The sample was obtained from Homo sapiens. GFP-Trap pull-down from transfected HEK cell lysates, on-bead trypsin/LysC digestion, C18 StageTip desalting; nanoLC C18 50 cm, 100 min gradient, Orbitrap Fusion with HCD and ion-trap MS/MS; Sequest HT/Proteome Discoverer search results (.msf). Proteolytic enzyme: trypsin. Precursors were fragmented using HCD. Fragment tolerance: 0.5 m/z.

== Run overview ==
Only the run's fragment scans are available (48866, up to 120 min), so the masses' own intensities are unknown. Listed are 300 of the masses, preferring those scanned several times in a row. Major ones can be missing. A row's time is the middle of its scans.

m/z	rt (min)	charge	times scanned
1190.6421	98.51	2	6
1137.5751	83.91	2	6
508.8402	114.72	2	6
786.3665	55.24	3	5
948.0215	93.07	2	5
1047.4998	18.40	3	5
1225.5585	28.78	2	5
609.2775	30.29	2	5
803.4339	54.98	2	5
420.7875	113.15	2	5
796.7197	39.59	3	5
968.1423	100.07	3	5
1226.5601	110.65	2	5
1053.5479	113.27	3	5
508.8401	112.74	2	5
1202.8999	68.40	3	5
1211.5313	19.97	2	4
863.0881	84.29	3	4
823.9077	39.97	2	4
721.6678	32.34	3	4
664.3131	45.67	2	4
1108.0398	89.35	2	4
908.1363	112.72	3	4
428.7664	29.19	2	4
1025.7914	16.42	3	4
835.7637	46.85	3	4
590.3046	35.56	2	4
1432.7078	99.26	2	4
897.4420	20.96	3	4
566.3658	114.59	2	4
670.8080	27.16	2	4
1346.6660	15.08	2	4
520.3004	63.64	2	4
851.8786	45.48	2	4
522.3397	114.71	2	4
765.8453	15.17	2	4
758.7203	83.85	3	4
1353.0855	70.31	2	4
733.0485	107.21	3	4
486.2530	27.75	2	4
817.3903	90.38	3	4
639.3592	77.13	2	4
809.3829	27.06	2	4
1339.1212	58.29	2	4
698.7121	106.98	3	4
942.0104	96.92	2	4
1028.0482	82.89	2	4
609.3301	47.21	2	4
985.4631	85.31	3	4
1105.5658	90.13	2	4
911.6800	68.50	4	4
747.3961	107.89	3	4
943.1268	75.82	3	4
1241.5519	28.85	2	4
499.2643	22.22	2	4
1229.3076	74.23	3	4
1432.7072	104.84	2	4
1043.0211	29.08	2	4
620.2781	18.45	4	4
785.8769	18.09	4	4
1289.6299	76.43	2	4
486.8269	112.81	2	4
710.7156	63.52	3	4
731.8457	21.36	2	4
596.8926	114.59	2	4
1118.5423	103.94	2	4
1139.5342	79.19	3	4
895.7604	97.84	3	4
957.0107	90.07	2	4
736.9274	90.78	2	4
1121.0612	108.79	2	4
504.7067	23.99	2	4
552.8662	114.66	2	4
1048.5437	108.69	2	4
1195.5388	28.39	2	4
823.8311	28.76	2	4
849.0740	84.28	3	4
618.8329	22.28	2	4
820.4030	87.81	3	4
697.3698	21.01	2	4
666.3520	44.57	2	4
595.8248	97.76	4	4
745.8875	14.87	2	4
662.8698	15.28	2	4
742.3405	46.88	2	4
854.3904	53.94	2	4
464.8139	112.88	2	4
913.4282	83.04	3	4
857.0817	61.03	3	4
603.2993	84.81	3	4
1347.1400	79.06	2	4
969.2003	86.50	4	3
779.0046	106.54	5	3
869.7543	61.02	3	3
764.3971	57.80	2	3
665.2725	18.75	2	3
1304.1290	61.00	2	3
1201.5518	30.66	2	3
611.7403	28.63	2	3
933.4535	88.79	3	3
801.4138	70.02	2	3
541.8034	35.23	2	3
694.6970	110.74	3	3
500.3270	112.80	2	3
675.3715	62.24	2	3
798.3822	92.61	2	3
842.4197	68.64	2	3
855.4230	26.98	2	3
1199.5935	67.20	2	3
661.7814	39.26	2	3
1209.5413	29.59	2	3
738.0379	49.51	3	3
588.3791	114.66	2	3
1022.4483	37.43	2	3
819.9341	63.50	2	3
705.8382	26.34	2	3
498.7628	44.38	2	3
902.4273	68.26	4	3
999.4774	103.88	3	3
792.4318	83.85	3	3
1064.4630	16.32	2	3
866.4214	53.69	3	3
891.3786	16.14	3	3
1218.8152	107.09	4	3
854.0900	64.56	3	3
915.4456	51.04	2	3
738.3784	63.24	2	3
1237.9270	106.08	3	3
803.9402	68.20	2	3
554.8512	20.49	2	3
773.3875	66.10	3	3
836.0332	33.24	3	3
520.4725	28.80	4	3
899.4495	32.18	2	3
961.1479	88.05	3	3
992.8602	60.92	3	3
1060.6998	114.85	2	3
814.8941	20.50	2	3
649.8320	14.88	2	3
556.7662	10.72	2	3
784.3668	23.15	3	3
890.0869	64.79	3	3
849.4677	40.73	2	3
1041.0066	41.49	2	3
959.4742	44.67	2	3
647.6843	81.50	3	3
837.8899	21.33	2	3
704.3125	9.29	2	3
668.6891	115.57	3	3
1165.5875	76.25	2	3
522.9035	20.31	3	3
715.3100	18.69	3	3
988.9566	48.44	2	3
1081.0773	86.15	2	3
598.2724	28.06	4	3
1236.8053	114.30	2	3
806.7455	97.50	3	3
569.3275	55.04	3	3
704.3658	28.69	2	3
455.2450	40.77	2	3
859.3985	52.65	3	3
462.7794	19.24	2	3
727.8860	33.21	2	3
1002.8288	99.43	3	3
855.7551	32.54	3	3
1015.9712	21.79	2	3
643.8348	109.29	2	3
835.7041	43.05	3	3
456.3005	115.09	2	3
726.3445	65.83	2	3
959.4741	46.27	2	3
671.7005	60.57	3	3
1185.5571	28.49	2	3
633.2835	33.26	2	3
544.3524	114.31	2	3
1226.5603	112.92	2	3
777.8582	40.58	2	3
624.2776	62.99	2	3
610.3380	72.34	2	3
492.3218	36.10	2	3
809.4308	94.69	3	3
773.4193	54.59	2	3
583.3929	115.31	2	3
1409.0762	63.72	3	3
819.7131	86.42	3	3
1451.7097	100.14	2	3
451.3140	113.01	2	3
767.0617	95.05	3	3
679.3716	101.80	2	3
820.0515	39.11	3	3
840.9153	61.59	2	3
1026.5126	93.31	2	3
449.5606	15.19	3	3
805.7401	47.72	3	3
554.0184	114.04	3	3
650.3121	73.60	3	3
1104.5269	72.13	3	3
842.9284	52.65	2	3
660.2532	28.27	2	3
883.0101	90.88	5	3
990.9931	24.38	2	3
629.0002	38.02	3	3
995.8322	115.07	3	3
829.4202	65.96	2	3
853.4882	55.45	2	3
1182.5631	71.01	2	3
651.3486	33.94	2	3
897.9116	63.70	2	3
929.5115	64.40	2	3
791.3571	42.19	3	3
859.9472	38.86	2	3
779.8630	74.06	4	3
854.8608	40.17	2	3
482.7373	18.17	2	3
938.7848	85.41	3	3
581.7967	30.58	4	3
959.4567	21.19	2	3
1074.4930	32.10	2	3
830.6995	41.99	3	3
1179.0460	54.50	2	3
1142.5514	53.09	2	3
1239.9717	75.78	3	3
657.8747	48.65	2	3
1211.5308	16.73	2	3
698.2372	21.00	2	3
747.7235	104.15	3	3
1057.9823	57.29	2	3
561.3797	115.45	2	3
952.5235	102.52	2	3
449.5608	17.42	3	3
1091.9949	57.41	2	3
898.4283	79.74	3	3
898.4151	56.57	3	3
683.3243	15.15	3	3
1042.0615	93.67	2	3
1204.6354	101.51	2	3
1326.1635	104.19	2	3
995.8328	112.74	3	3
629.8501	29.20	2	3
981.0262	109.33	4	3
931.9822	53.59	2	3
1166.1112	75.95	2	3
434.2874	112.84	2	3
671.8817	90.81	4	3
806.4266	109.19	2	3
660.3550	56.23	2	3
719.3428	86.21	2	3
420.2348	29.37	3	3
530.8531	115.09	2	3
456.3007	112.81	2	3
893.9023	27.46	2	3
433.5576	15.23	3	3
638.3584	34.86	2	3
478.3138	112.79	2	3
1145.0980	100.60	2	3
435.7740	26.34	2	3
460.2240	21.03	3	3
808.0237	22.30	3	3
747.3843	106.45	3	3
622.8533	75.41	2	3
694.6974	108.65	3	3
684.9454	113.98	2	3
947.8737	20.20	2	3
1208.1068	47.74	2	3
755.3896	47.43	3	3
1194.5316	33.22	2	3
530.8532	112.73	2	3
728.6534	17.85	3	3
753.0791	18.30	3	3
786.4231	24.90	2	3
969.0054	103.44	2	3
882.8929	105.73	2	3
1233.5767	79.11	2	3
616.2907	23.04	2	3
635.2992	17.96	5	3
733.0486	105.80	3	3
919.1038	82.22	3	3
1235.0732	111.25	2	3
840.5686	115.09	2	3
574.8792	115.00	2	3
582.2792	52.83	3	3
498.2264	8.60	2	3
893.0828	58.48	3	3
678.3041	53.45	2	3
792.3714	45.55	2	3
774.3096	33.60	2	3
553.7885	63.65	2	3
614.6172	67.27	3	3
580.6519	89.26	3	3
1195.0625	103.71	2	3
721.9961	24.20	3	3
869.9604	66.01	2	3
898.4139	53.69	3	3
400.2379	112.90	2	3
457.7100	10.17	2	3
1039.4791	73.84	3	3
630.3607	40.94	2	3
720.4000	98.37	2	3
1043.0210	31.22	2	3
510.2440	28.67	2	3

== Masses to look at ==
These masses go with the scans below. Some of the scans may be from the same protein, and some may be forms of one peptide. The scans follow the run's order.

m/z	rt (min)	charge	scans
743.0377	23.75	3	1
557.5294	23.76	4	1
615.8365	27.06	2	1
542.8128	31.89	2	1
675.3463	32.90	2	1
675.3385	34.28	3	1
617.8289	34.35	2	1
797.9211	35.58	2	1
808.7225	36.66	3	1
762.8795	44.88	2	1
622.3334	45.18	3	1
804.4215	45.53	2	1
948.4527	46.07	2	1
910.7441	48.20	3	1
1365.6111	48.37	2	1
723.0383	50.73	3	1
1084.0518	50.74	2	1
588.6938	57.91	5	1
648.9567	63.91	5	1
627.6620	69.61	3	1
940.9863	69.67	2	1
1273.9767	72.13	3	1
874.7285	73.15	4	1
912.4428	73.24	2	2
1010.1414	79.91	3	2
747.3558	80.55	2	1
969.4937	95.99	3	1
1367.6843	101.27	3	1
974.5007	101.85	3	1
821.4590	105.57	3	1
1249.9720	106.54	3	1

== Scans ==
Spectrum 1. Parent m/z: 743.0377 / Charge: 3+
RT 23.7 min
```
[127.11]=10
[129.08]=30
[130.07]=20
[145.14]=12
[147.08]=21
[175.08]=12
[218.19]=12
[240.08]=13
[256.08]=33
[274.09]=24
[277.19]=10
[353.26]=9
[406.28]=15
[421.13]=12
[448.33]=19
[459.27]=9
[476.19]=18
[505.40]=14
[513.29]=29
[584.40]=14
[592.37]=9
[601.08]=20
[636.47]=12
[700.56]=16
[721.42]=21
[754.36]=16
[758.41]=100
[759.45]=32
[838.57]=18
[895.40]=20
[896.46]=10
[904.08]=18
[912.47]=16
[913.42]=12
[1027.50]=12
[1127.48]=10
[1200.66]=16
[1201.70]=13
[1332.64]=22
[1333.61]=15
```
Potential peptides:
#1 GSEFMFEKAPAHHPAAISTAK (very high, 99%)
From: RRP12-like protein (RRP12, Q5JTH9)
Peaks accounted for:
147.08: y1
218.19: y2
406.28: y4
758.41: y8
895.40: y9
448.33: y9^2+
1200.66: y12
601.08: y12^2+
636.47: y13^2+
700.56: y14^2+
838.57: y16^2+
904.08: y17^2+
145.14: b2
274.09: b3
421.13: b4
1027.50: b9
1332.64: b12
129.08: y1-18
127.11: b2-18
256.08: b3-18
759.45: y8 iso1
896.46: y9 iso1
1201.70: y12 iso1
1333.61: b12 iso1

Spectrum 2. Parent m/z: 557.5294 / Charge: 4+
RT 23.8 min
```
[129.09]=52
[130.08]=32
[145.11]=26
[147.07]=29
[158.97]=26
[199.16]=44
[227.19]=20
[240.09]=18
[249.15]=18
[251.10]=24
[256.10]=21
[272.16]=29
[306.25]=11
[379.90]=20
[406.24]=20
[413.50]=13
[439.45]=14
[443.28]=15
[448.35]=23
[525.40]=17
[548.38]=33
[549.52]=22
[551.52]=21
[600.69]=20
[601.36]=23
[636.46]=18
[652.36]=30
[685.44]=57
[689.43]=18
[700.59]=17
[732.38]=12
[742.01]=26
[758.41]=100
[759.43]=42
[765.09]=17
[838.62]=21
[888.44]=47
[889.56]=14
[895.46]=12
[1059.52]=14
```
Same neutral mass as scan 1, at another charge and at about the same time. The peaks in common include that scan's y4, y8, y9, y9^2+, y12^2+, y13^2+, y14^2+ and y16^2+.
Potential peptides:
#1 GSEFMFEKAPAHHPAAISTAK (very high, 99%)
From: RRP12-like protein (RRP12, Q5JTH9)
Peaks accounted for:
147.07: y1
406.24: y4
758.41: y8
379.90: y8^2+
895.46: y9
448.35: y9^2+
600.69: y12^2+
636.46: y13^2+
700.59: y14^2+
765.09: y15^2+
838.62: y16^2+
652.36: y18^3+
145.11: b2
129.09: y1-18
256.10: b3-18
759.43: y8 iso1

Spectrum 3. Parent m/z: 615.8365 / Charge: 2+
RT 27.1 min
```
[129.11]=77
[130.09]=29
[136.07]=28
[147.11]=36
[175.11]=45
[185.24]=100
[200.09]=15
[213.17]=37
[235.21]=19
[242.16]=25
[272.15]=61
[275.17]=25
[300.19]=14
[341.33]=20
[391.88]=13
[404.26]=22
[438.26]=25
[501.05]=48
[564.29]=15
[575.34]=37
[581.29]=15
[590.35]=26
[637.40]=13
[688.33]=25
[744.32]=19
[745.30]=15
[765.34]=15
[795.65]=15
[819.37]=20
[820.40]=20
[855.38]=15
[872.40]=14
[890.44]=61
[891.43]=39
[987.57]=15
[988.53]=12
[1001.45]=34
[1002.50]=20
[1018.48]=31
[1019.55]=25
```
Potential peptides:
#1 VLQAMLHYQK (very high, 99%)
From: Disheveled-associated activator of morphogenesis 1 (DAAM1, Q9Y4D1)
Peaks accounted for:
147.11: y1
275.17: y2
438.26: y3
575.34: y4
688.33: y5
819.37: y6
890.44: y7
1018.48: y8
213.17: b2
341.33: b3
129.11: y1-18
872.40: y7-18
1001.45: y8-17
185.24: a2
136.07: immonium Y
891.43: y7 iso1
1002.50: y8-17 iso1
1019.55: y8 iso1

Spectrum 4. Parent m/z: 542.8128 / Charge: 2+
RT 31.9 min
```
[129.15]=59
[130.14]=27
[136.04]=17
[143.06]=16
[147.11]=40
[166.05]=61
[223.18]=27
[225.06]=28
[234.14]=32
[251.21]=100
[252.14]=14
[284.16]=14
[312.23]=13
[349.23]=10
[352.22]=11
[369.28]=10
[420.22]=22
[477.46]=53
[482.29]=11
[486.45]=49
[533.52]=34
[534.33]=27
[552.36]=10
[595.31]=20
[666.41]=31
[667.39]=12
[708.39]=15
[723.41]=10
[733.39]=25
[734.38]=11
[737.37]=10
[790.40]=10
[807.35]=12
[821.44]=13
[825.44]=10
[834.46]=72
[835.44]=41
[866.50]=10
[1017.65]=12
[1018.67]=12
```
Potential peptides:
#1 IHTSLIGCIK (high, 90%)
From: Disheveled-associated activator of morphogenesis 1 (DAAM1, Q9Y4D1) (or a close relative)
Peaks accounted for:
147.11: y1
420.22: y4
733.39: y7
834.46: y8
486.45: y9^2+
251.21: b2
352.22: b3
552.36: b5
825.44: b8
129.15: y1-18
477.46: y9-18^2+
807.35: b8-18
223.18: a2
734.38: y7 iso1
835.44: y8 iso1

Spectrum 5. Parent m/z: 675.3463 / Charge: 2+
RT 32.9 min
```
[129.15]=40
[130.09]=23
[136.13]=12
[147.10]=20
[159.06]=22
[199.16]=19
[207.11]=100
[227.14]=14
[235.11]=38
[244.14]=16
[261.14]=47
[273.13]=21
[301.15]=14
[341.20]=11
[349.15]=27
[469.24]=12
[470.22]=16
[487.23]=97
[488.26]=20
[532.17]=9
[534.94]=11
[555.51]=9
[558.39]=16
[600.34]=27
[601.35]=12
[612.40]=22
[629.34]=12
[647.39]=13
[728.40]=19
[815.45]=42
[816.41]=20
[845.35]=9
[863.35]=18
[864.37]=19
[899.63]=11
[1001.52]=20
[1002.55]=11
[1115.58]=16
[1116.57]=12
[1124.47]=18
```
Potential peptides:
#1 SFNWSKLPENK (very high, 99%)
From: Disheveled-associated activator of morphogenesis 1 (DAAM1, Q9Y4D1)
Peaks accounted for:
147.10: y1
261.14: y2
487.23: y4
600.34: y5
301.15: y5^2+
728.40: y6
815.45: y7
1001.52: y8
1115.58: y9
558.39: y9^2+
235.11: b2
349.15: b3
863.35: b7
129.15: y1-18
244.14: y2-17
469.24: y4-18
470.22: y4-17
845.35: b7-18
207.11: a2
159.06: immonium W
488.26: y4 iso1
601.35: y5 iso1
816.41: y7 iso1
1002.55: y8 iso1
1116.57: y9 iso1

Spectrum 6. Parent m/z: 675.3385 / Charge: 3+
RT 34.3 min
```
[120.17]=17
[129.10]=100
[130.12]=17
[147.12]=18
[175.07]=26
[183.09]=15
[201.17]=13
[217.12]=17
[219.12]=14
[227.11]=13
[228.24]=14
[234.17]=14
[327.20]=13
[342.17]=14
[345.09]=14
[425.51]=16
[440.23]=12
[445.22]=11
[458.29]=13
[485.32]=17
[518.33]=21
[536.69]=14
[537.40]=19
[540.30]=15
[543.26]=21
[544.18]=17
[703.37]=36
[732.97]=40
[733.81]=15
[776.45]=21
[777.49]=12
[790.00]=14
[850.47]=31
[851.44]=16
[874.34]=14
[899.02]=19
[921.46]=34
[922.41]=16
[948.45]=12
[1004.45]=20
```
Potential peptides:
#1 KVFANPEDCVAFGKGENAK (high, 90%)
From: Microsomal glutathione S-transferase 1 (MGST1, P10620)
Peaks accounted for:
147.12: y1
518.33: y5
703.37: y7
850.47: y8
921.46: y9
732.97: y14^2+
790.00: y15^2+
899.02: y17^2+
948.45: y18^2+
228.24: b2
1004.45: b9
129.10: y1-18
201.17: y2-17
543.26: b5-17 or b10-18^2+
120.17: immonium F
851.44: y8 iso1
922.41: y9 iso1

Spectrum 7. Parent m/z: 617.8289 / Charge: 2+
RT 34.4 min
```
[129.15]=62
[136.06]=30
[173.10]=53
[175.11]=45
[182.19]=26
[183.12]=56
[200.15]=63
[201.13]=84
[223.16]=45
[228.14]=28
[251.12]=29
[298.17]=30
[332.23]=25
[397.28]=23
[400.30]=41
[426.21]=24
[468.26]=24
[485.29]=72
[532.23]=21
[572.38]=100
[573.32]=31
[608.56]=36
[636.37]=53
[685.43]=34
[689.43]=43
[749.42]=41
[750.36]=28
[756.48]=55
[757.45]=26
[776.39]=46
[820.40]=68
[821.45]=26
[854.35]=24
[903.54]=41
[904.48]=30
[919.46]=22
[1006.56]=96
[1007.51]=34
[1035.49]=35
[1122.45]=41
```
Potential peptides:
#1 EAMFALPAEKK (very high, 99%)
From: Disheveled-associated activator of morphogenesis 1 (DAAM1, Q9Y4D1)
Peaks accounted for:
572.38: y5
685.43: y6
756.48: y7
903.54: y8
201.13: b2
332.23: b3
129.15: y1-18
183.12: b2-18
532.23: b5-18
173.10: a2
608.56: precursor-18^2+
573.32: y5 iso1
757.45: y7 iso1
904.48: y8 iso1

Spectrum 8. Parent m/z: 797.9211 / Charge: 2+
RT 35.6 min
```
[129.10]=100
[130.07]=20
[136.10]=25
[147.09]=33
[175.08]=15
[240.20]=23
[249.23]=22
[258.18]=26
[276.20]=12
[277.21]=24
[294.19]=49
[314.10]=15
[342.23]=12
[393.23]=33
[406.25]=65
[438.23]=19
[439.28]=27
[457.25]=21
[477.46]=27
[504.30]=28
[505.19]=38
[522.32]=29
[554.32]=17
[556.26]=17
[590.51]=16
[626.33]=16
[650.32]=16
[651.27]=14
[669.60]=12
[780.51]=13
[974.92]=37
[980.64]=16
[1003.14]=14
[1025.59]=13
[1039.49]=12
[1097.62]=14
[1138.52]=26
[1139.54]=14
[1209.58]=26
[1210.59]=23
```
Potential peptides:
#1 SGLKAVETELEYQK (very high, 99%)
From: Disheveled-associated activator of morphogenesis 1 (DAAM1, Q9Y4D1)
Peaks accounted for:
147.09: y1
438.23: y3
1039.49: y8
1138.52: y9
1209.58: y10
669.60: y11^2+
258.18: b3
457.25: b5
556.26: b6
129.10: y1-18
240.20: b3-18
439.28: b5-18
136.10: immonium Y
1210.59: y10 iso1

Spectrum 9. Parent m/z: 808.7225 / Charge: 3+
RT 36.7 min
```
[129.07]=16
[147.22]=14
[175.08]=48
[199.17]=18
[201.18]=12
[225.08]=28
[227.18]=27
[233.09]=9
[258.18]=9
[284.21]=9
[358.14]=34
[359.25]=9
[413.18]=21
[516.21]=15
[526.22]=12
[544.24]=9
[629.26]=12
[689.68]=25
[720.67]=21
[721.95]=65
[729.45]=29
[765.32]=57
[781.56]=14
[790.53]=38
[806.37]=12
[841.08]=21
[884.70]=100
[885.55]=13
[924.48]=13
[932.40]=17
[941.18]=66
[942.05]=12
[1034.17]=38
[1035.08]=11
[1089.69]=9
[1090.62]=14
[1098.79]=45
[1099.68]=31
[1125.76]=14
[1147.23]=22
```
Potential peptides:
#1 MPEWLSTHPSHGNRVEYLDR (high, 90%)
From: Metalloendopeptidase OMA1, mitochondrial (OMA1, Q96E52)
Peaks accounted for:
175.08: y1
721.95: y12^2+
790.53: y13^2+
841.08: y14^2+
884.70: y15^2+
941.18: y16^2+
1034.17: y17^2+
689.68: y17^3+
1098.79: y18^2+
1147.23: y19^2+
765.32: y19^3+
358.14: b3
544.24: b4
1125.76: b19^2+
781.56: y13-18^2+
1089.69: y18-18^2+
526.22: b4-18
201.18: a2
516.21: a4
359.25: b3 iso1

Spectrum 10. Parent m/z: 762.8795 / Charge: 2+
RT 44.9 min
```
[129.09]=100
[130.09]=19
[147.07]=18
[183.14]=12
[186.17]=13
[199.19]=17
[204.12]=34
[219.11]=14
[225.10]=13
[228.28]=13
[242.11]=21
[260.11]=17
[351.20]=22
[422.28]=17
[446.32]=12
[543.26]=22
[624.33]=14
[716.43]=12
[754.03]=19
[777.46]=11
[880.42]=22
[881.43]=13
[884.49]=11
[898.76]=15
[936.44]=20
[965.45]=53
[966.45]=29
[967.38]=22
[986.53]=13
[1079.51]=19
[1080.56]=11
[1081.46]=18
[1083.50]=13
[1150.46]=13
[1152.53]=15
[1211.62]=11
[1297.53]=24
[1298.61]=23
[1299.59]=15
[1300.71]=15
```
Compared with scan 6, the neutral mass is about 499.25 Da lighter. Shared peaks include that scan's b2 and y1. Moved by the same mass: scan 6's y7 to 204.12 (y2 here), y8 to 351.20 (y3 here), y9 to 422.28 (y4 here).
Potential peptides:
#1 KVFANPEDCVAFGK (high, 90%)
From: Microsomal glutathione S-transferase 1 (MGST1, P10620)
Peaks accounted for:
147.07: y1
204.12: y2
351.20: y3
422.28: y4
624.33: y6
965.45: y9
1079.51: y10
1150.46: y11
1297.53: y12
228.28: b2
446.32: b4
129.09: y1-18
186.17: y2-18
543.26: b5-17
884.49: b8-17
986.53: b9-18
754.03: precursor-18^2+
966.45: y9 iso1
1080.56: y10 iso1
1298.61: y12 iso1

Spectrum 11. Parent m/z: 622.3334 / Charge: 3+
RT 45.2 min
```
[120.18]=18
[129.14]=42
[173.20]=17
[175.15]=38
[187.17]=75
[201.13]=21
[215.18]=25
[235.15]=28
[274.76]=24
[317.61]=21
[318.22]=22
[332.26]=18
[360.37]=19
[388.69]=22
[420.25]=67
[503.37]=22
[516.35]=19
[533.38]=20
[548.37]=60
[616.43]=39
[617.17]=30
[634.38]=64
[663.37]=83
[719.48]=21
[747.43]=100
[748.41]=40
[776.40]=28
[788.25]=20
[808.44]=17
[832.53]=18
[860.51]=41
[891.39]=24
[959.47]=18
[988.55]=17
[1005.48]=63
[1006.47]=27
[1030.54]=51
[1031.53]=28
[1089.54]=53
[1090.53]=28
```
Potential peptides:
#1 TRFQTLINDLDKSTGR (very high, 99%)
From: Disheveled-associated activator of morphogenesis 1 (DAAM1, Q9Y4D1)
Peaks accounted for:
175.15: y1
420.25: y4
548.37: y5
274.76: y5^2+
663.37: y6
332.26: y6^2+
776.40: y7
388.69: y7^2+
891.39: y8
1005.48: y9
503.37: y9^2+
533.38: b4
634.38: b5
317.61: b5^2+
747.43: b6
860.51: b7
1089.54: b9
215.18: y2-17
516.35: b4-17
808.44: b14-18^2+
719.48: a6
832.53: a7
120.18: immonium F
748.41: b6 iso1
1006.47: y9 iso1
1090.53: b9 iso1

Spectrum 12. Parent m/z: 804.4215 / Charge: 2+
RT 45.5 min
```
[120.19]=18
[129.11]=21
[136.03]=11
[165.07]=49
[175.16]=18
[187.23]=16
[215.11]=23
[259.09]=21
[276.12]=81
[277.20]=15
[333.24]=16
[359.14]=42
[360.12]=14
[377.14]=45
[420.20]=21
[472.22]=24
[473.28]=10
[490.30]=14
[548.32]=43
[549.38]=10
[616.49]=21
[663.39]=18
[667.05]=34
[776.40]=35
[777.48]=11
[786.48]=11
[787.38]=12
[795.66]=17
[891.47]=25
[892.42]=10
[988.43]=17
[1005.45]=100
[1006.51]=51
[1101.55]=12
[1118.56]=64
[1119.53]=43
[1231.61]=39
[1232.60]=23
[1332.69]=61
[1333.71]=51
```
Relative to scan 11, the neutral mass is about 257.15 Da lighter. The peaks in common include that scan's y1, y4, y5, y6, y7, y8 and y9. Moved by the same mass: scan 11's b4 to 276.12 (b2 here), b5 to 377.14 (b3 here), b6 to 490.30 (b4 here).
Potential peptides:
#1 FQTLINDLDKSTGR (very high, 99%)
From: Disheveled-associated activator of morphogenesis 1 (DAAM1, Q9Y4D1)
Peaks accounted for:
175.16: y1
333.24: y3
420.20: y4
548.32: y5
663.39: y6
776.40: y7
891.47: y8
1005.45: y9
1118.56: y10
1231.61: y11
616.49: y11^2+
1332.69: y12
667.05: y12^2+
276.12: b2
377.14: b3
490.30: b4
215.11: y2-17
988.43: y9-17
1101.55: y10-17
259.09: b2-17
359.14: b3-18
472.22: b4-18
795.66: precursor-18^2+
549.38: y5 iso1
777.48: y7 iso1
892.42: y8 iso1
1006.51: y9 iso1
1119.53: y10 iso1
1232.60: y11 iso1
1333.71: y12 iso1

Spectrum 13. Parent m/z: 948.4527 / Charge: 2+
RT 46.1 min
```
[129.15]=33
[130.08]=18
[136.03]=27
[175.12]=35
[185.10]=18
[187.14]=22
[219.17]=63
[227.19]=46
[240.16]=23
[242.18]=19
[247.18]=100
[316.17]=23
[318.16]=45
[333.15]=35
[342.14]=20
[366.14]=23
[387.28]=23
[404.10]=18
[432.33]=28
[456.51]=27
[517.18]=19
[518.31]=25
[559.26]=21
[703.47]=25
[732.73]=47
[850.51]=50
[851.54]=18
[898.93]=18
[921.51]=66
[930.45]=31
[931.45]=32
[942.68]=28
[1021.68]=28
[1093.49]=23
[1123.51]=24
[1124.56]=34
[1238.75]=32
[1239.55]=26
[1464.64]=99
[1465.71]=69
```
Against scan 6, the neutral mass is about 128.10 Da lighter. Recurring here: that scan's y5, y7, y8, y9, y14^2+ and y17^2+.
Potential peptides:
#1 VFANPEDCVAFGKGENAK (high, 90%)
From: Microsomal glutathione S-transferase 1 (MGST1, P10620)
Peaks accounted for:
518.31: y5
703.47: y7
850.51: y8
921.51: y9
1123.51: y11
1238.75: y12
1464.64: y14
732.73: y14^2+
898.93: y17^2+
247.18: b2
318.16: b3
432.33: b4
129.15: y1-18
219.17: a2
404.10: a4
851.54: y8 iso1
1239.55: y12 iso1
1465.71: y14 iso1

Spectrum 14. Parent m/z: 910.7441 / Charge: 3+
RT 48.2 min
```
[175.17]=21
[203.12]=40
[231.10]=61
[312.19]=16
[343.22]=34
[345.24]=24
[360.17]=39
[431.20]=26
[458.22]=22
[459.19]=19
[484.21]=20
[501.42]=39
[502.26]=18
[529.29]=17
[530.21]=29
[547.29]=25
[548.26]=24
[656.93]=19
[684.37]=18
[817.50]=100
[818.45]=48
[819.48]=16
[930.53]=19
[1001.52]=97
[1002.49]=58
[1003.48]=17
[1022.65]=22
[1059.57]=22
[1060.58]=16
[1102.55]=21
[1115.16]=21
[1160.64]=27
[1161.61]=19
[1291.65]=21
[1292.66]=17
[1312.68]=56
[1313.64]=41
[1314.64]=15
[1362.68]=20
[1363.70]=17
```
Potential peptides:
#1 TEEAAADGGGGMQNEPLTPGYHGFPAR (high, 90%)
From: Isoform 6 of RNA binding protein fox-1 homolog 2 (RBFOX2, O43251-6)
Peaks accounted for:
175.17: y1
343.22: y3
547.29: y5
684.37: y6
1001.52: y9
501.42: y9^2+
1102.55: y10
1312.68: y12
1115.16: y22^2+
231.10: b2
360.17: b3
431.20: b4
529.29: y5-18
530.21: y5-17
484.21: b5-18
203.12: a2
656.93: y12^2+ or y19-18^3+
1002.49: y9 iso1
1313.64: y12 iso1

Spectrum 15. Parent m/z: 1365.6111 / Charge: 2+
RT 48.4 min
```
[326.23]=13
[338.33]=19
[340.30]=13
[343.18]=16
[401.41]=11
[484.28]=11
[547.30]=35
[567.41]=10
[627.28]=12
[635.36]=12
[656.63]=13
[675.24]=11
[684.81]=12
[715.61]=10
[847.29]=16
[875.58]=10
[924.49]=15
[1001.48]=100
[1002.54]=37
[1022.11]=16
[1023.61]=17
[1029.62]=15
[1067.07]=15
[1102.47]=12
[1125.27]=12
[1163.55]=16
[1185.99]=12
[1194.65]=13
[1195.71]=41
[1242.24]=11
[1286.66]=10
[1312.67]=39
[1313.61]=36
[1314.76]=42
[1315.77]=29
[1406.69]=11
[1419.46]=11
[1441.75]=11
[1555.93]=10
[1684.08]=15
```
Same neutral mass as scan 14, in a different charge state and at about the same time. The peaks in common include that scan's y3, y5, y9, y10 and y12.
Potential peptides:
#1 TEEAAADGGGGMQNEPLTPGYHGFPAR (very high, 99%)
From: Isoform 6 of RNA binding protein fox-1 homolog 2 (RBFOX2, O43251-6)
Peaks accounted for:
343.18: y3
547.30: y5
847.29: y7
1001.48: y9
1102.47: y10
1312.67: y12
1441.75: y13
1555.93: y14
1022.11: y20^2+
1194.65: b24^2+
326.23: y3-17
484.28: b5-18
1002.54: y9 iso1
1313.61: y12 iso1

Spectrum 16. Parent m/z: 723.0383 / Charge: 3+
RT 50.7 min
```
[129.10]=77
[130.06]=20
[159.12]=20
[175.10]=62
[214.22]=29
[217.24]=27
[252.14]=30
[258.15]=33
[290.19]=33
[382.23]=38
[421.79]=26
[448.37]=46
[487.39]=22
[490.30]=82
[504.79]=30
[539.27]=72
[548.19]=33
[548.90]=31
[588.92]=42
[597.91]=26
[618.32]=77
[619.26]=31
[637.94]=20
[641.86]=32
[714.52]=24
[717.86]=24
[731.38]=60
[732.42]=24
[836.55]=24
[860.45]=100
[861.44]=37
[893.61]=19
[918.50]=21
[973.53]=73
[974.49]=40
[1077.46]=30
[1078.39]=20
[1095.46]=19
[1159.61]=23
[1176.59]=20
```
Potential peptides:
#1 MLHNHFDLSVIELKAEDR (very high, 99%)
From: Cell division control protein 45 homolog (CDC45, O75419)
Peaks accounted for:
175.10: y1
290.19: y2
490.30: y4
618.32: y5
731.38: y6
860.45: y7
973.53: y8
487.39: y8^2+
1159.61: y10
836.55: y14^2+
893.61: y15^2+
641.86: y16^3+
382.23: b3
448.37: b7^2+
504.79: b8^2+
1095.46: b9
548.19: b9^2+
597.91: b10^2+
1077.46: b9-18
539.27: b9-18^2+
1176.59: b10-18
588.92: b10-18^2+
217.24: a2
619.26: y5 iso1
732.42: y6 iso1
861.44: y7 iso1
974.49: y8 iso1
1078.39: b9-18 iso1

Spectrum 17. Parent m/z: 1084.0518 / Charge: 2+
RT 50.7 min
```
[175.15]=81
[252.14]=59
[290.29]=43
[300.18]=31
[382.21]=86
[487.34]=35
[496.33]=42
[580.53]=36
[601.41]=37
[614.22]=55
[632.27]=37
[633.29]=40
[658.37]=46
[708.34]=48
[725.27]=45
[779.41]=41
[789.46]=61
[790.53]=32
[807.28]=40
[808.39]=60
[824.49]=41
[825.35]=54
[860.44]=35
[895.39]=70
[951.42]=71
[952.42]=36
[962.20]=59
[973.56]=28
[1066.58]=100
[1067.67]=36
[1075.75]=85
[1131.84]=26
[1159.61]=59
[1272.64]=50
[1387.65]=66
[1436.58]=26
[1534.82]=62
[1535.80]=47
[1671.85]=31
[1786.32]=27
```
Same neutral mass as scan 16, in a different charge state and at about the same time. The peaks in common include that scan's b3, y1, y2, y7, y8 and y10.
Potential peptides:
#1 MLHNHFDLSVIELKAEDR (very high, 99%)
From: Cell division control protein 45 homolog (CDC45, O75419)
Peaks accounted for:
175.15: y1
290.29: y2
860.44: y7
973.56: y8
1159.61: y10
580.53: y10^2+
1272.64: y11
1387.65: y12
1534.82: y13
1671.85: y14
962.20: y16^2+
382.21: b3
496.33: b4
633.29: b5
895.39: b7
1436.58: b12
1535.80: y13 iso1

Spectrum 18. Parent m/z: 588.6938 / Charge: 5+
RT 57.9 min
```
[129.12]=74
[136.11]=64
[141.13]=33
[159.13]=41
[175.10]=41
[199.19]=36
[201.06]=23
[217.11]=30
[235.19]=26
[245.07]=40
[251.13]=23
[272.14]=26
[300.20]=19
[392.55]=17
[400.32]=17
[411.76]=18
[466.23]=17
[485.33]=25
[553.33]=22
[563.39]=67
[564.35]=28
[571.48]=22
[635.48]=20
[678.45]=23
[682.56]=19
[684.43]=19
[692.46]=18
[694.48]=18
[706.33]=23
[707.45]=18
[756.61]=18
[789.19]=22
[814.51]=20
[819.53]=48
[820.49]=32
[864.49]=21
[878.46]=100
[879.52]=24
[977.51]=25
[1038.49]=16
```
Potential peptides:
#1 LTHSEAYPHFMSILHHCLQMPYKR (high, 90%)
From: Disheveled-associated activator of morphogenesis 1 (DAAM1, Q9Y4D1)
Peaks accounted for:
175.10: y1
466.23: y3
563.39: y4
694.48: y5
411.76: y6^2+
1038.49: y8
635.48: y15^3+
814.51: b14^2+
692.46: b12-18^2+
136.11: immonium Y
564.35: y4 iso1

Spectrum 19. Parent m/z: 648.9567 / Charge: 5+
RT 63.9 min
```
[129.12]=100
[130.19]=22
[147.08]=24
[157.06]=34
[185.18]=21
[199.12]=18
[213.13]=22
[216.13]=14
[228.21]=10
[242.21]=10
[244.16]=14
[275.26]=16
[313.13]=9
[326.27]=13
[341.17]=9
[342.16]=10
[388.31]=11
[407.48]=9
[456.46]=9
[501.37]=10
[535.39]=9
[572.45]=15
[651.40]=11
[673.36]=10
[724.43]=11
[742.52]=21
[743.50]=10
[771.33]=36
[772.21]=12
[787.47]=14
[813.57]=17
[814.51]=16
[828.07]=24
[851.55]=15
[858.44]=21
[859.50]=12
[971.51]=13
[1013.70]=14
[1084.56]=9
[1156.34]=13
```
Potential peptides:
#1 GVSSQETAGIGASAHLVNFKGTDTVAGLALIKK (high, 90%)
From: Nicotinamide phosphoribosyltransferase (NAMPT, P43490)
Peaks accounted for:
147.08: y1
275.26: y2
388.31: y3
501.37: y4
572.45: y5
742.52: y7
813.57: y8
407.48: y8^2+
1013.70: y10
771.33: y23^3+
851.55: y26^3+
157.06: b2
244.16: b3
313.13: b4-18
216.13: a3
129.12: a2 or y1-18
1156.34: y23^2+ or b24-18^2+
743.50: y7 iso1

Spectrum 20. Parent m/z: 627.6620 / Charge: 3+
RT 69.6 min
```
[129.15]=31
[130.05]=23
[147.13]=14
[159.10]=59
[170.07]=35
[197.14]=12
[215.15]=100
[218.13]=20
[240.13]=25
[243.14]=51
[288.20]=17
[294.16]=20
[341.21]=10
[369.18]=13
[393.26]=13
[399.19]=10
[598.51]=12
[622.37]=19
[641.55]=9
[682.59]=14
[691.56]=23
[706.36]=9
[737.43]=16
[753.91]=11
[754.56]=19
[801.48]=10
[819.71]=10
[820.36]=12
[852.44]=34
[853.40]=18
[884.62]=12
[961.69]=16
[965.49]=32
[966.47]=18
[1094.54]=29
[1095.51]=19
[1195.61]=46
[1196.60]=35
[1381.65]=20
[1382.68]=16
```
Potential peptides:
#1 LEGTVWTEIDDTKVFK (very high, 99%)
From: Disheveled-associated activator of morphogenesis 1 (DAAM1, Q9Y4D1)
Peaks accounted for:
147.13: y1
294.16: y2
393.26: y3
197.14: y3^2+
622.37: y5
737.43: y6
369.18: y6^2+
852.44: y7
965.49: y8
1094.54: y9
1195.61: y10
598.51: y10^2+
399.19: y10^3+
1381.65: y11
691.56: y11^2+
820.36: y14^2+
884.62: y15^2+
243.14: b2
129.15: y1-18
215.15: a2
159.10: immonium W
853.40: y7 iso1
966.47: y8 iso1
1095.51: y9 iso1
1196.60: y10 iso1
1382.68: y11 iso1

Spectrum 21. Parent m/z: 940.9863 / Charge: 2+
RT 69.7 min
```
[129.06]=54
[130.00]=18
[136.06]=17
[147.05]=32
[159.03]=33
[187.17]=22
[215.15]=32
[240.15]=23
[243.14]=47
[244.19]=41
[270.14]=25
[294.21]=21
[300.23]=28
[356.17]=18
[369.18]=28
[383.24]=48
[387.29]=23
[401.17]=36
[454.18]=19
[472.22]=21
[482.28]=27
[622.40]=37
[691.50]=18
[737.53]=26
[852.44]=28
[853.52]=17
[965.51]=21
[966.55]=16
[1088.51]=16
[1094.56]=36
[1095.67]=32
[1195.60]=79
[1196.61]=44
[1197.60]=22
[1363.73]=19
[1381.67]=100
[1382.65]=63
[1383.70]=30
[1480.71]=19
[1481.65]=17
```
The same neutral mass as scan 20, in a different charge state and at about the same time. Recurring here: scan 20's y5, y6, y7, y8, y9, y10, y11 and y11^2+.
Potential peptides:
#1 LEGTVWTEIDDTKVFK (very high, 99%)
From: Disheveled-associated activator of morphogenesis 1 (DAAM1, Q9Y4D1)
Peaks accounted for:
147.05: y1
294.21: y2
622.40: y5
737.53: y6
852.44: y7
965.51: y8
1094.56: y9
1195.60: y10
1381.67: y11
691.50: y11^2+
1480.71: y12
243.14: b2
300.23: b3
401.17: b4
129.06: y1-18
1363.73: y11-18
383.24: b4-18
482.28: b5-18
215.15: a2
472.22: a5
159.03: immonium W
853.52: y7 iso1
966.55: y8 iso1
1196.61: y10 iso1
1382.65: y11 iso1
1481.65: y12 iso1

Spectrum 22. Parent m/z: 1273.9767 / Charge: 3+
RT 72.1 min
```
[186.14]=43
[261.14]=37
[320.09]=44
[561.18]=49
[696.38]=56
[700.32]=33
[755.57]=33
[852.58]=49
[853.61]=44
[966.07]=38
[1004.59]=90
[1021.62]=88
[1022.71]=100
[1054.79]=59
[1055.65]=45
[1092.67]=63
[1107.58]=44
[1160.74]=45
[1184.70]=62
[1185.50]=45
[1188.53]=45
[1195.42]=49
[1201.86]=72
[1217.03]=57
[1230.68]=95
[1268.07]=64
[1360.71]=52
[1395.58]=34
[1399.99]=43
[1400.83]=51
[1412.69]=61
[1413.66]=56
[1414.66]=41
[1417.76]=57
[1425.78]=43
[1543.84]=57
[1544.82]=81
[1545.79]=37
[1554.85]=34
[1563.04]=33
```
Potential peptides:
#1 GDFFPPERPQQLPHGLGGIGMGLGPGGQPIDANHLNK at M+1 (moderate, 80%)
#2 none of these (very low, 20%)
From: Heterogeneous nuclear ribonucleoprotein M (HNRNPM, P52272), if the peptide is right
Peaks accounted for:
261.14: y2
696.38: y6
1021.62: y9
1360.71: y13
1417.76: y14
320.09: b3
1412.69: b12
755.57: b13^2+
852.58: b15^2+
966.07: b18^2+
1022.71: b19^2+
1201.86: b23^2+
1399.99: b28^2+
1413.66: b12 iso1

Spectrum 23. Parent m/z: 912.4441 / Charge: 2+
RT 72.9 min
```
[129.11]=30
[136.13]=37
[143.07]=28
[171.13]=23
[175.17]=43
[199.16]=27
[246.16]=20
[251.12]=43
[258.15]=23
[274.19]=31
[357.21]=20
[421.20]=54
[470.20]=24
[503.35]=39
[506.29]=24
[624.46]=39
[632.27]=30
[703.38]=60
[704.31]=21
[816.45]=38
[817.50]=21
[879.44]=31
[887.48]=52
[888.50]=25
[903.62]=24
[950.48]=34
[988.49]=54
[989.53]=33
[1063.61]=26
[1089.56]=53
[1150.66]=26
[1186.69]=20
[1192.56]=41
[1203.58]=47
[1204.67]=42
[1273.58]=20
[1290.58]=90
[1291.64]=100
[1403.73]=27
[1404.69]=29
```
Potential peptides:
#1 AVCM[+15.9949]LSNTTAIAEAWAR (high, 90%)
From: Tubulin alpha-1A chain (TUBA1A, Q71U36) (or a close relative)
Peaks accounted for:
175.17: y1
503.35: y4
632.27: y5
703.38: y6
816.45: y7
887.48: y8
988.49: y9
1089.56: y10
1203.58: y11
1290.58: y12
1403.73: y13
171.13: b2
274.19: b3
421.20: b4
1192.56: b12
1186.69: y11-17
1273.58: y12-17
143.07: a2
506.29: a5
246.16: y2 or a3
903.62: precursor-18^2+
704.31: y6 iso1
817.50: y7 iso1
888.50: y8 iso1
989.53: y9 iso1
1204.67: y11 iso1
1404.69: y13 iso1

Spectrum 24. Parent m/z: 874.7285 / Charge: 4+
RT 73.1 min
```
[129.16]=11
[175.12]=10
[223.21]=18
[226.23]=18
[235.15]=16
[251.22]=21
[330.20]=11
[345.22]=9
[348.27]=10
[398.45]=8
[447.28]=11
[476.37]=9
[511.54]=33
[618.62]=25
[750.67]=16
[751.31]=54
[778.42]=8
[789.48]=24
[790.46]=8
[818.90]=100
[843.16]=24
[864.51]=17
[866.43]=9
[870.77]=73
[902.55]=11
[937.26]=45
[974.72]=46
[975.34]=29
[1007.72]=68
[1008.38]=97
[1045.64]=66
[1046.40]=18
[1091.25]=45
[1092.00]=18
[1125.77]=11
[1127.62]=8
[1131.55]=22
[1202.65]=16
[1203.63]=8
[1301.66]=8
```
Potential peptides:
#1 KPHIVISMPQDFRPVSSIIDVDILPETHRR (high, 90%)
From: Partitioning defective 6 homolog beta (PARD6B, Q9BYG5)
Peaks accounted for:
175.12: y1
398.45: y6^2+
511.54: y8^2+
618.62: y10^2+
1125.77: y19^2+
937.26: y24^3+
1007.72: y26^3+
1045.64: y27^3+
1091.25: y28^3+
226.23: b2
476.37: b4
1131.55: b10
778.42: y6-17
345.22: b3-18 or b6^2+
864.51: b15-18^2+ or y22^3+

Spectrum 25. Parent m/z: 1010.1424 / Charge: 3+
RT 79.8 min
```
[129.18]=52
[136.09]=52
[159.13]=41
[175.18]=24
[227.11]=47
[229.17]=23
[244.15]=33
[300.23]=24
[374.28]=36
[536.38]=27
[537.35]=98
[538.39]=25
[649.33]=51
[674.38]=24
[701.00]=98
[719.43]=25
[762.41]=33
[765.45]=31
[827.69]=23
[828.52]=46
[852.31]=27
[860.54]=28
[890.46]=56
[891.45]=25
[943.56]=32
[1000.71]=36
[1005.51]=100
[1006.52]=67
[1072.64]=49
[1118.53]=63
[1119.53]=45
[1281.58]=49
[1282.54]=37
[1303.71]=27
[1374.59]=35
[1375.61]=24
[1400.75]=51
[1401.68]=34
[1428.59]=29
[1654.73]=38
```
Potential peptides:
#1 KDQEENKGATSWPEFYIDQLNSMAAR (high, 90%)
From: Disheveled-associated activator of morphogenesis 1 (DAAM1, Q9Y4D1)
Peaks accounted for:
175.18: y1
649.33: y6
762.41: y7
890.46: y8
1005.51: y9
1118.53: y10
1281.58: y11
1428.59: y12
1654.73: y14
827.69: y14^2+
244.15: b2
1374.59: b12
229.17: y2-17
300.23: y3-17
227.11: b2-17
136.09: immonium Y
159.13: immonium W
891.45: y8 iso1
1006.52: y9 iso1
1119.53: y10 iso1
1282.54: y11 iso1
1375.61: b12 iso1

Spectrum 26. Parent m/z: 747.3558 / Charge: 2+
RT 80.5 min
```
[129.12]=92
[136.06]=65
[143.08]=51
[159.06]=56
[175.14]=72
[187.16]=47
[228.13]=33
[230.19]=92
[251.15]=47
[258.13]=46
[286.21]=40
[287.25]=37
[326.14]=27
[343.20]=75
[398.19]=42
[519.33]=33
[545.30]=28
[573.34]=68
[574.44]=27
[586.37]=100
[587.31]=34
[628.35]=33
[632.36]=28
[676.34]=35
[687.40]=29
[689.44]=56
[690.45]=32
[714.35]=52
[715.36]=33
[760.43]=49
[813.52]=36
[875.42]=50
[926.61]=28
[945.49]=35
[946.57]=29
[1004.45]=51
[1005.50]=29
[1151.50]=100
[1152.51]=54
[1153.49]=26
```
Potential peptides:
#1 NDIFEDAGILCQR (high, 90%)
From: Exocyst complex component 5 (EXOC5, O00471)
Peaks accounted for:
175.14: y1
519.33: y4
632.36: y5
689.44: y6
760.43: y7
875.42: y8
1004.45: y9
1151.50: y10
230.19: b2
343.20: b3
326.14: b3-17
690.45: y6 iso1
1005.50: y9 iso1
1152.51: y10 iso1

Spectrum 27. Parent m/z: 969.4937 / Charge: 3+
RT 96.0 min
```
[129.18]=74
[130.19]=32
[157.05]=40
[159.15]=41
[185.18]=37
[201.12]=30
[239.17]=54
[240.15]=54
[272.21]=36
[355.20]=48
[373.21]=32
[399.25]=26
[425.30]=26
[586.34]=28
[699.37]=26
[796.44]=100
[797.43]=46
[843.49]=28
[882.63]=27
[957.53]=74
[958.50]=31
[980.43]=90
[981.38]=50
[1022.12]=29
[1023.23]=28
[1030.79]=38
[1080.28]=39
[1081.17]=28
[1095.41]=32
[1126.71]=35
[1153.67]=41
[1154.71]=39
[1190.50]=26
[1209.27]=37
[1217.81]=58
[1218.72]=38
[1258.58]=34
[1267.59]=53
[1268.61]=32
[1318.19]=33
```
Potential peptides: no peptide assigned

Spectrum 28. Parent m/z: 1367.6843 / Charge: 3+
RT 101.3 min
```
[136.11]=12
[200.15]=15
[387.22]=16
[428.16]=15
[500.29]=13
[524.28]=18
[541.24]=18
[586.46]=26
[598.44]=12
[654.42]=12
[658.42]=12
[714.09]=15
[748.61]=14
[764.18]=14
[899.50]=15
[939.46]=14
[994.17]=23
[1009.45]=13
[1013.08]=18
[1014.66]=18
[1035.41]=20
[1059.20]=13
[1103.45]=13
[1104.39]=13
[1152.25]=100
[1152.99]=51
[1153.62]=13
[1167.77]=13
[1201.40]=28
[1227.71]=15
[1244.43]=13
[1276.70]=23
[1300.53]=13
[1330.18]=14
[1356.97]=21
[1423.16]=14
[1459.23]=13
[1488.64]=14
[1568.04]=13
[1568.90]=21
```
Potential peptides:
#1 EALNIIGDISTSTVSTPVPPPVDDTWLQSASSHSPTPQR (high, 90%)
From: Dynamin-2 (DNM2, P50570)
Peaks accounted for:
598.44: y5
899.50: y16^2+
1103.45: y20^2+
1152.25: y21^2+
1300.53: y24^2+
428.16: b4
541.24: b5
654.42: b6
939.46: b9
658.42: b13^2+
1152.99: b23^2+
524.28: b5-17
1009.45: b10-17
1201.40: y22^2+ or b24-18^2+

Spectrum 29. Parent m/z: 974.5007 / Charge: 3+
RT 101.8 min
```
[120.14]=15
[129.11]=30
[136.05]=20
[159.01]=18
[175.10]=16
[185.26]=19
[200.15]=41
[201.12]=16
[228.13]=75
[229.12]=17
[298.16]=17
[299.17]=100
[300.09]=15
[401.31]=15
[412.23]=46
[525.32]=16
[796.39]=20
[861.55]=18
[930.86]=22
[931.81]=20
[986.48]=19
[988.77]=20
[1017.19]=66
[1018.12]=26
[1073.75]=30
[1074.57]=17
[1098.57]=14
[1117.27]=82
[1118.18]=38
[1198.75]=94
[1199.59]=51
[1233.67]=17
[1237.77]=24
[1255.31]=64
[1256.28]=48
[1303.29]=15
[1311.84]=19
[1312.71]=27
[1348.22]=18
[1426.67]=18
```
Potential peptides:
#1 NLAILYSIGDTFSVHEAIDKCNDLIR at M+1 (high, 90%)
From: HEAT repeat-containing protein 5A (HEATR5A, Q86XA9)
Peaks accounted for:
175.10: y1
401.31: y3
861.55: y7
1426.67: y12
930.86: y16^2+
988.77: y17^2+
1017.19: y18^2+
1073.75: y19^2+
1117.27: y20^2+
1198.75: y21^2+
1255.31: y22^2+
1311.84: y23^2+
228.13: b2
299.17: b3
412.23: b4
525.32: b5
200.15: a2
120.14: immonium F
136.05: immonium Y

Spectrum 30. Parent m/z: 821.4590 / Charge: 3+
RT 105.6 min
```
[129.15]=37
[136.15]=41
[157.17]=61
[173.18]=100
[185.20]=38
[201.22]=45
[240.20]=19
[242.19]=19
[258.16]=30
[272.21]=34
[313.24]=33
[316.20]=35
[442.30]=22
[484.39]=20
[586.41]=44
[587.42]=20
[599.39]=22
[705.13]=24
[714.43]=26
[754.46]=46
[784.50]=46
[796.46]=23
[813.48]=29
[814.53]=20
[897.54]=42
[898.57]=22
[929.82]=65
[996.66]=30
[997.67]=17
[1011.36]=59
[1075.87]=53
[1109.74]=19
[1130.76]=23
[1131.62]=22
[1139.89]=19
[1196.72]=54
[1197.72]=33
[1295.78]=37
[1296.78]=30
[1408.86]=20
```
Potential peptides:
#1 ALQEYSQSFIVSLVLGKDVIPR (very high, 99%)
From: Diacylglycerol lipase-beta (DAGLB, Q8NCG7)
Peaks accounted for:
272.21: y2
484.39: y4
599.39: y5
784.50: y7
897.54: y8
996.66: y9
1109.74: y10
1196.72: y11
1295.78: y12
1408.86: y13
705.13: y13^2+
929.82: y17^2+
1011.36: y18^2+
1075.87: y19^2+
1139.89: y20^2+
185.20: b2
313.24: b3
442.30: b4
1130.76: y20-18^2+
157.17: a2 or y1-18
813.48: y15-17^2+ or y15-18^2+
136.15: immonium Y
898.57: y8 iso1
997.67: y9 iso1
1197.72: y11 iso1
1296.78: y12 iso1

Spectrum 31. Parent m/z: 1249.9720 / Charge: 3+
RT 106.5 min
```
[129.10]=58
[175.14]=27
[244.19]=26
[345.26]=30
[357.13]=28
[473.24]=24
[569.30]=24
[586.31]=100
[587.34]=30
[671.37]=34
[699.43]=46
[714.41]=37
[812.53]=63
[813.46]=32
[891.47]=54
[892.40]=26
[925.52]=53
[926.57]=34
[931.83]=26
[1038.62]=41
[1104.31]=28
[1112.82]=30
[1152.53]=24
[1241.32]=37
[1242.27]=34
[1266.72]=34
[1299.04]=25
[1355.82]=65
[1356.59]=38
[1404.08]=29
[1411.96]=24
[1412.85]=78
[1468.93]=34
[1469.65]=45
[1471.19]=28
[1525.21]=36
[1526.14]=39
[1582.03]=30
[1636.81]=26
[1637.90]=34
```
Potential peptides:
#1 TKDQILLLIDIEQSYINTNHEDFIGFANAQQR (high, 90%)
From: Dynamin-2 (DNM2, P50570)
Peaks accounted for:
175.14: y1
891.47: y8
931.83: y16^2+
1112.82: y19^2+
1355.82: y23^2+
1411.96: y24^2+
1468.93: y25^2+
1525.21: y26^2+
1582.03: y27^2+
345.26: b3
473.24: b4
586.31: b5
699.43: b6
812.53: b7
925.52: b8
1038.62: b9
1299.04: b22^2+
1104.31: y19-18^2+
569.30: b5-17
1241.32: y21^2+ or b21^2+
1266.72: y11 or b11
587.34: b5 iso1
813.46: b7 iso1
892.40: y8 iso1
926.57: b8 iso1

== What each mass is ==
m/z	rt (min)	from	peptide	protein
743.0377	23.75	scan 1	GSEFMFEKAPAHHPAAISTAK	RRP12
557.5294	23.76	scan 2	GSEFMFEKAPAHHPAAISTAK	RRP12
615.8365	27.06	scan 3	VLQAMLHYQK	DAAM1
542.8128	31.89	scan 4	IHTSLIGCIK	DAAM1 (or a close relative)
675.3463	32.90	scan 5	SFNWSKLPENK	DAAM1
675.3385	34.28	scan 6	KVFANPEDCVAFGKGENAK	MGST1
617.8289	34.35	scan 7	EAMFALPAEKK	DAAM1
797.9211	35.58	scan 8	SGLKAVETELEYQK	DAAM1
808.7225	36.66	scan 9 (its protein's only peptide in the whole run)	MPEWLSTHPSHGNRVEYLDR	OMA1 (rests on one peptide)
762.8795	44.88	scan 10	KVFANPEDCVAFGK	MGST1
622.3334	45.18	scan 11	TRFQTLINDLDKSTGR	DAAM1
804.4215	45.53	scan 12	FQTLINDLDKSTGR	DAAM1
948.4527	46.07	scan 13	VFANPEDCVAFGKGENAK	MGST1
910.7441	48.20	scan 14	TEEAAADGGGGMQNEPLTPGYHGFPAR	RBFOX2
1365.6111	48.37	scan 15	TEEAAADGGGGMQNEPLTPGYHGFPAR	RBFOX2
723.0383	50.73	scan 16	MLHNHFDLSVIELKAEDR	CDC45
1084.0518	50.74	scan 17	MLHNHFDLSVIELKAEDR	CDC45
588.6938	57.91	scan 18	LTHSEAYPHFMSILHHCLQMPYKR	DAAM1
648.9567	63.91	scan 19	GVSSQETAGIGASAHLVNFKGTDTVAGLALIKK	NAMPT
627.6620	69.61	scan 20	LEGTVWTEIDDTKVFK	DAAM1
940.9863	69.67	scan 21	LEGTVWTEIDDTKVFK	DAAM1
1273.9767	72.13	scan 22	GDFFPPERPQQLPHGLGGIGMGLGPGGQPIDANHLNK at M+1 (uncertain)	HNRNPM, if the peptide is right
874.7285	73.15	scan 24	KPHIVISMPQDFRPVSSIIDVDILPETHRR	PARD6B
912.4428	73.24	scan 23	AVCM[+15.9949]LSNTTAIAEAWAR	TUBA1A (or a close relative)
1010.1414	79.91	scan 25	KDQEENKGATSWPEFYIDQLNSMAAR	DAAM1
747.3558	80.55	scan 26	NDIFEDAGILCQR	EXOC5
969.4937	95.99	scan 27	not assigned	-
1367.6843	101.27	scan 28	EALNIIGDISTSTVSTPVPPPVDDTWLQSASSHSPTPQR	DNM2
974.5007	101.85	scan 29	NLAILYSIGDTFSVHEAIDKCNDLIR at M+1	HEATR5A
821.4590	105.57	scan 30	ALQEYSQSFIVSLVLGKDVIPR	DAGLB
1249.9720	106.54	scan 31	TKDQILLLIDIEQSYINTNHEDFIGFANAQQR	DNM2

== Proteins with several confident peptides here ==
- Scans 3, 4, 5, 7, 8, 11, 12, 18, 20, 21 and 25: 10 peptides of Disheveled-associated activator of morphogenesis 1 (DAAM1, Q9Y4D1). These scans cover residues 72-82, 91-116, 177-186, 240-249, 255-270, 371-394, 612-638 and 901-914 of its 1078 residues. 1 of the peptides could also come from a close relative.
- Scans 6, 10 and 13: 3 peptides of Microsomal glutathione S-transferase 1 (MGST1, P10620). These scans cover residues 42-60 of its 155 residues.
- Scans 28 and 31: 2 peptides of Dynamin-2 (DNM2, P50570). These scans cover residues 471-502 and 731-769 of its 870 residues.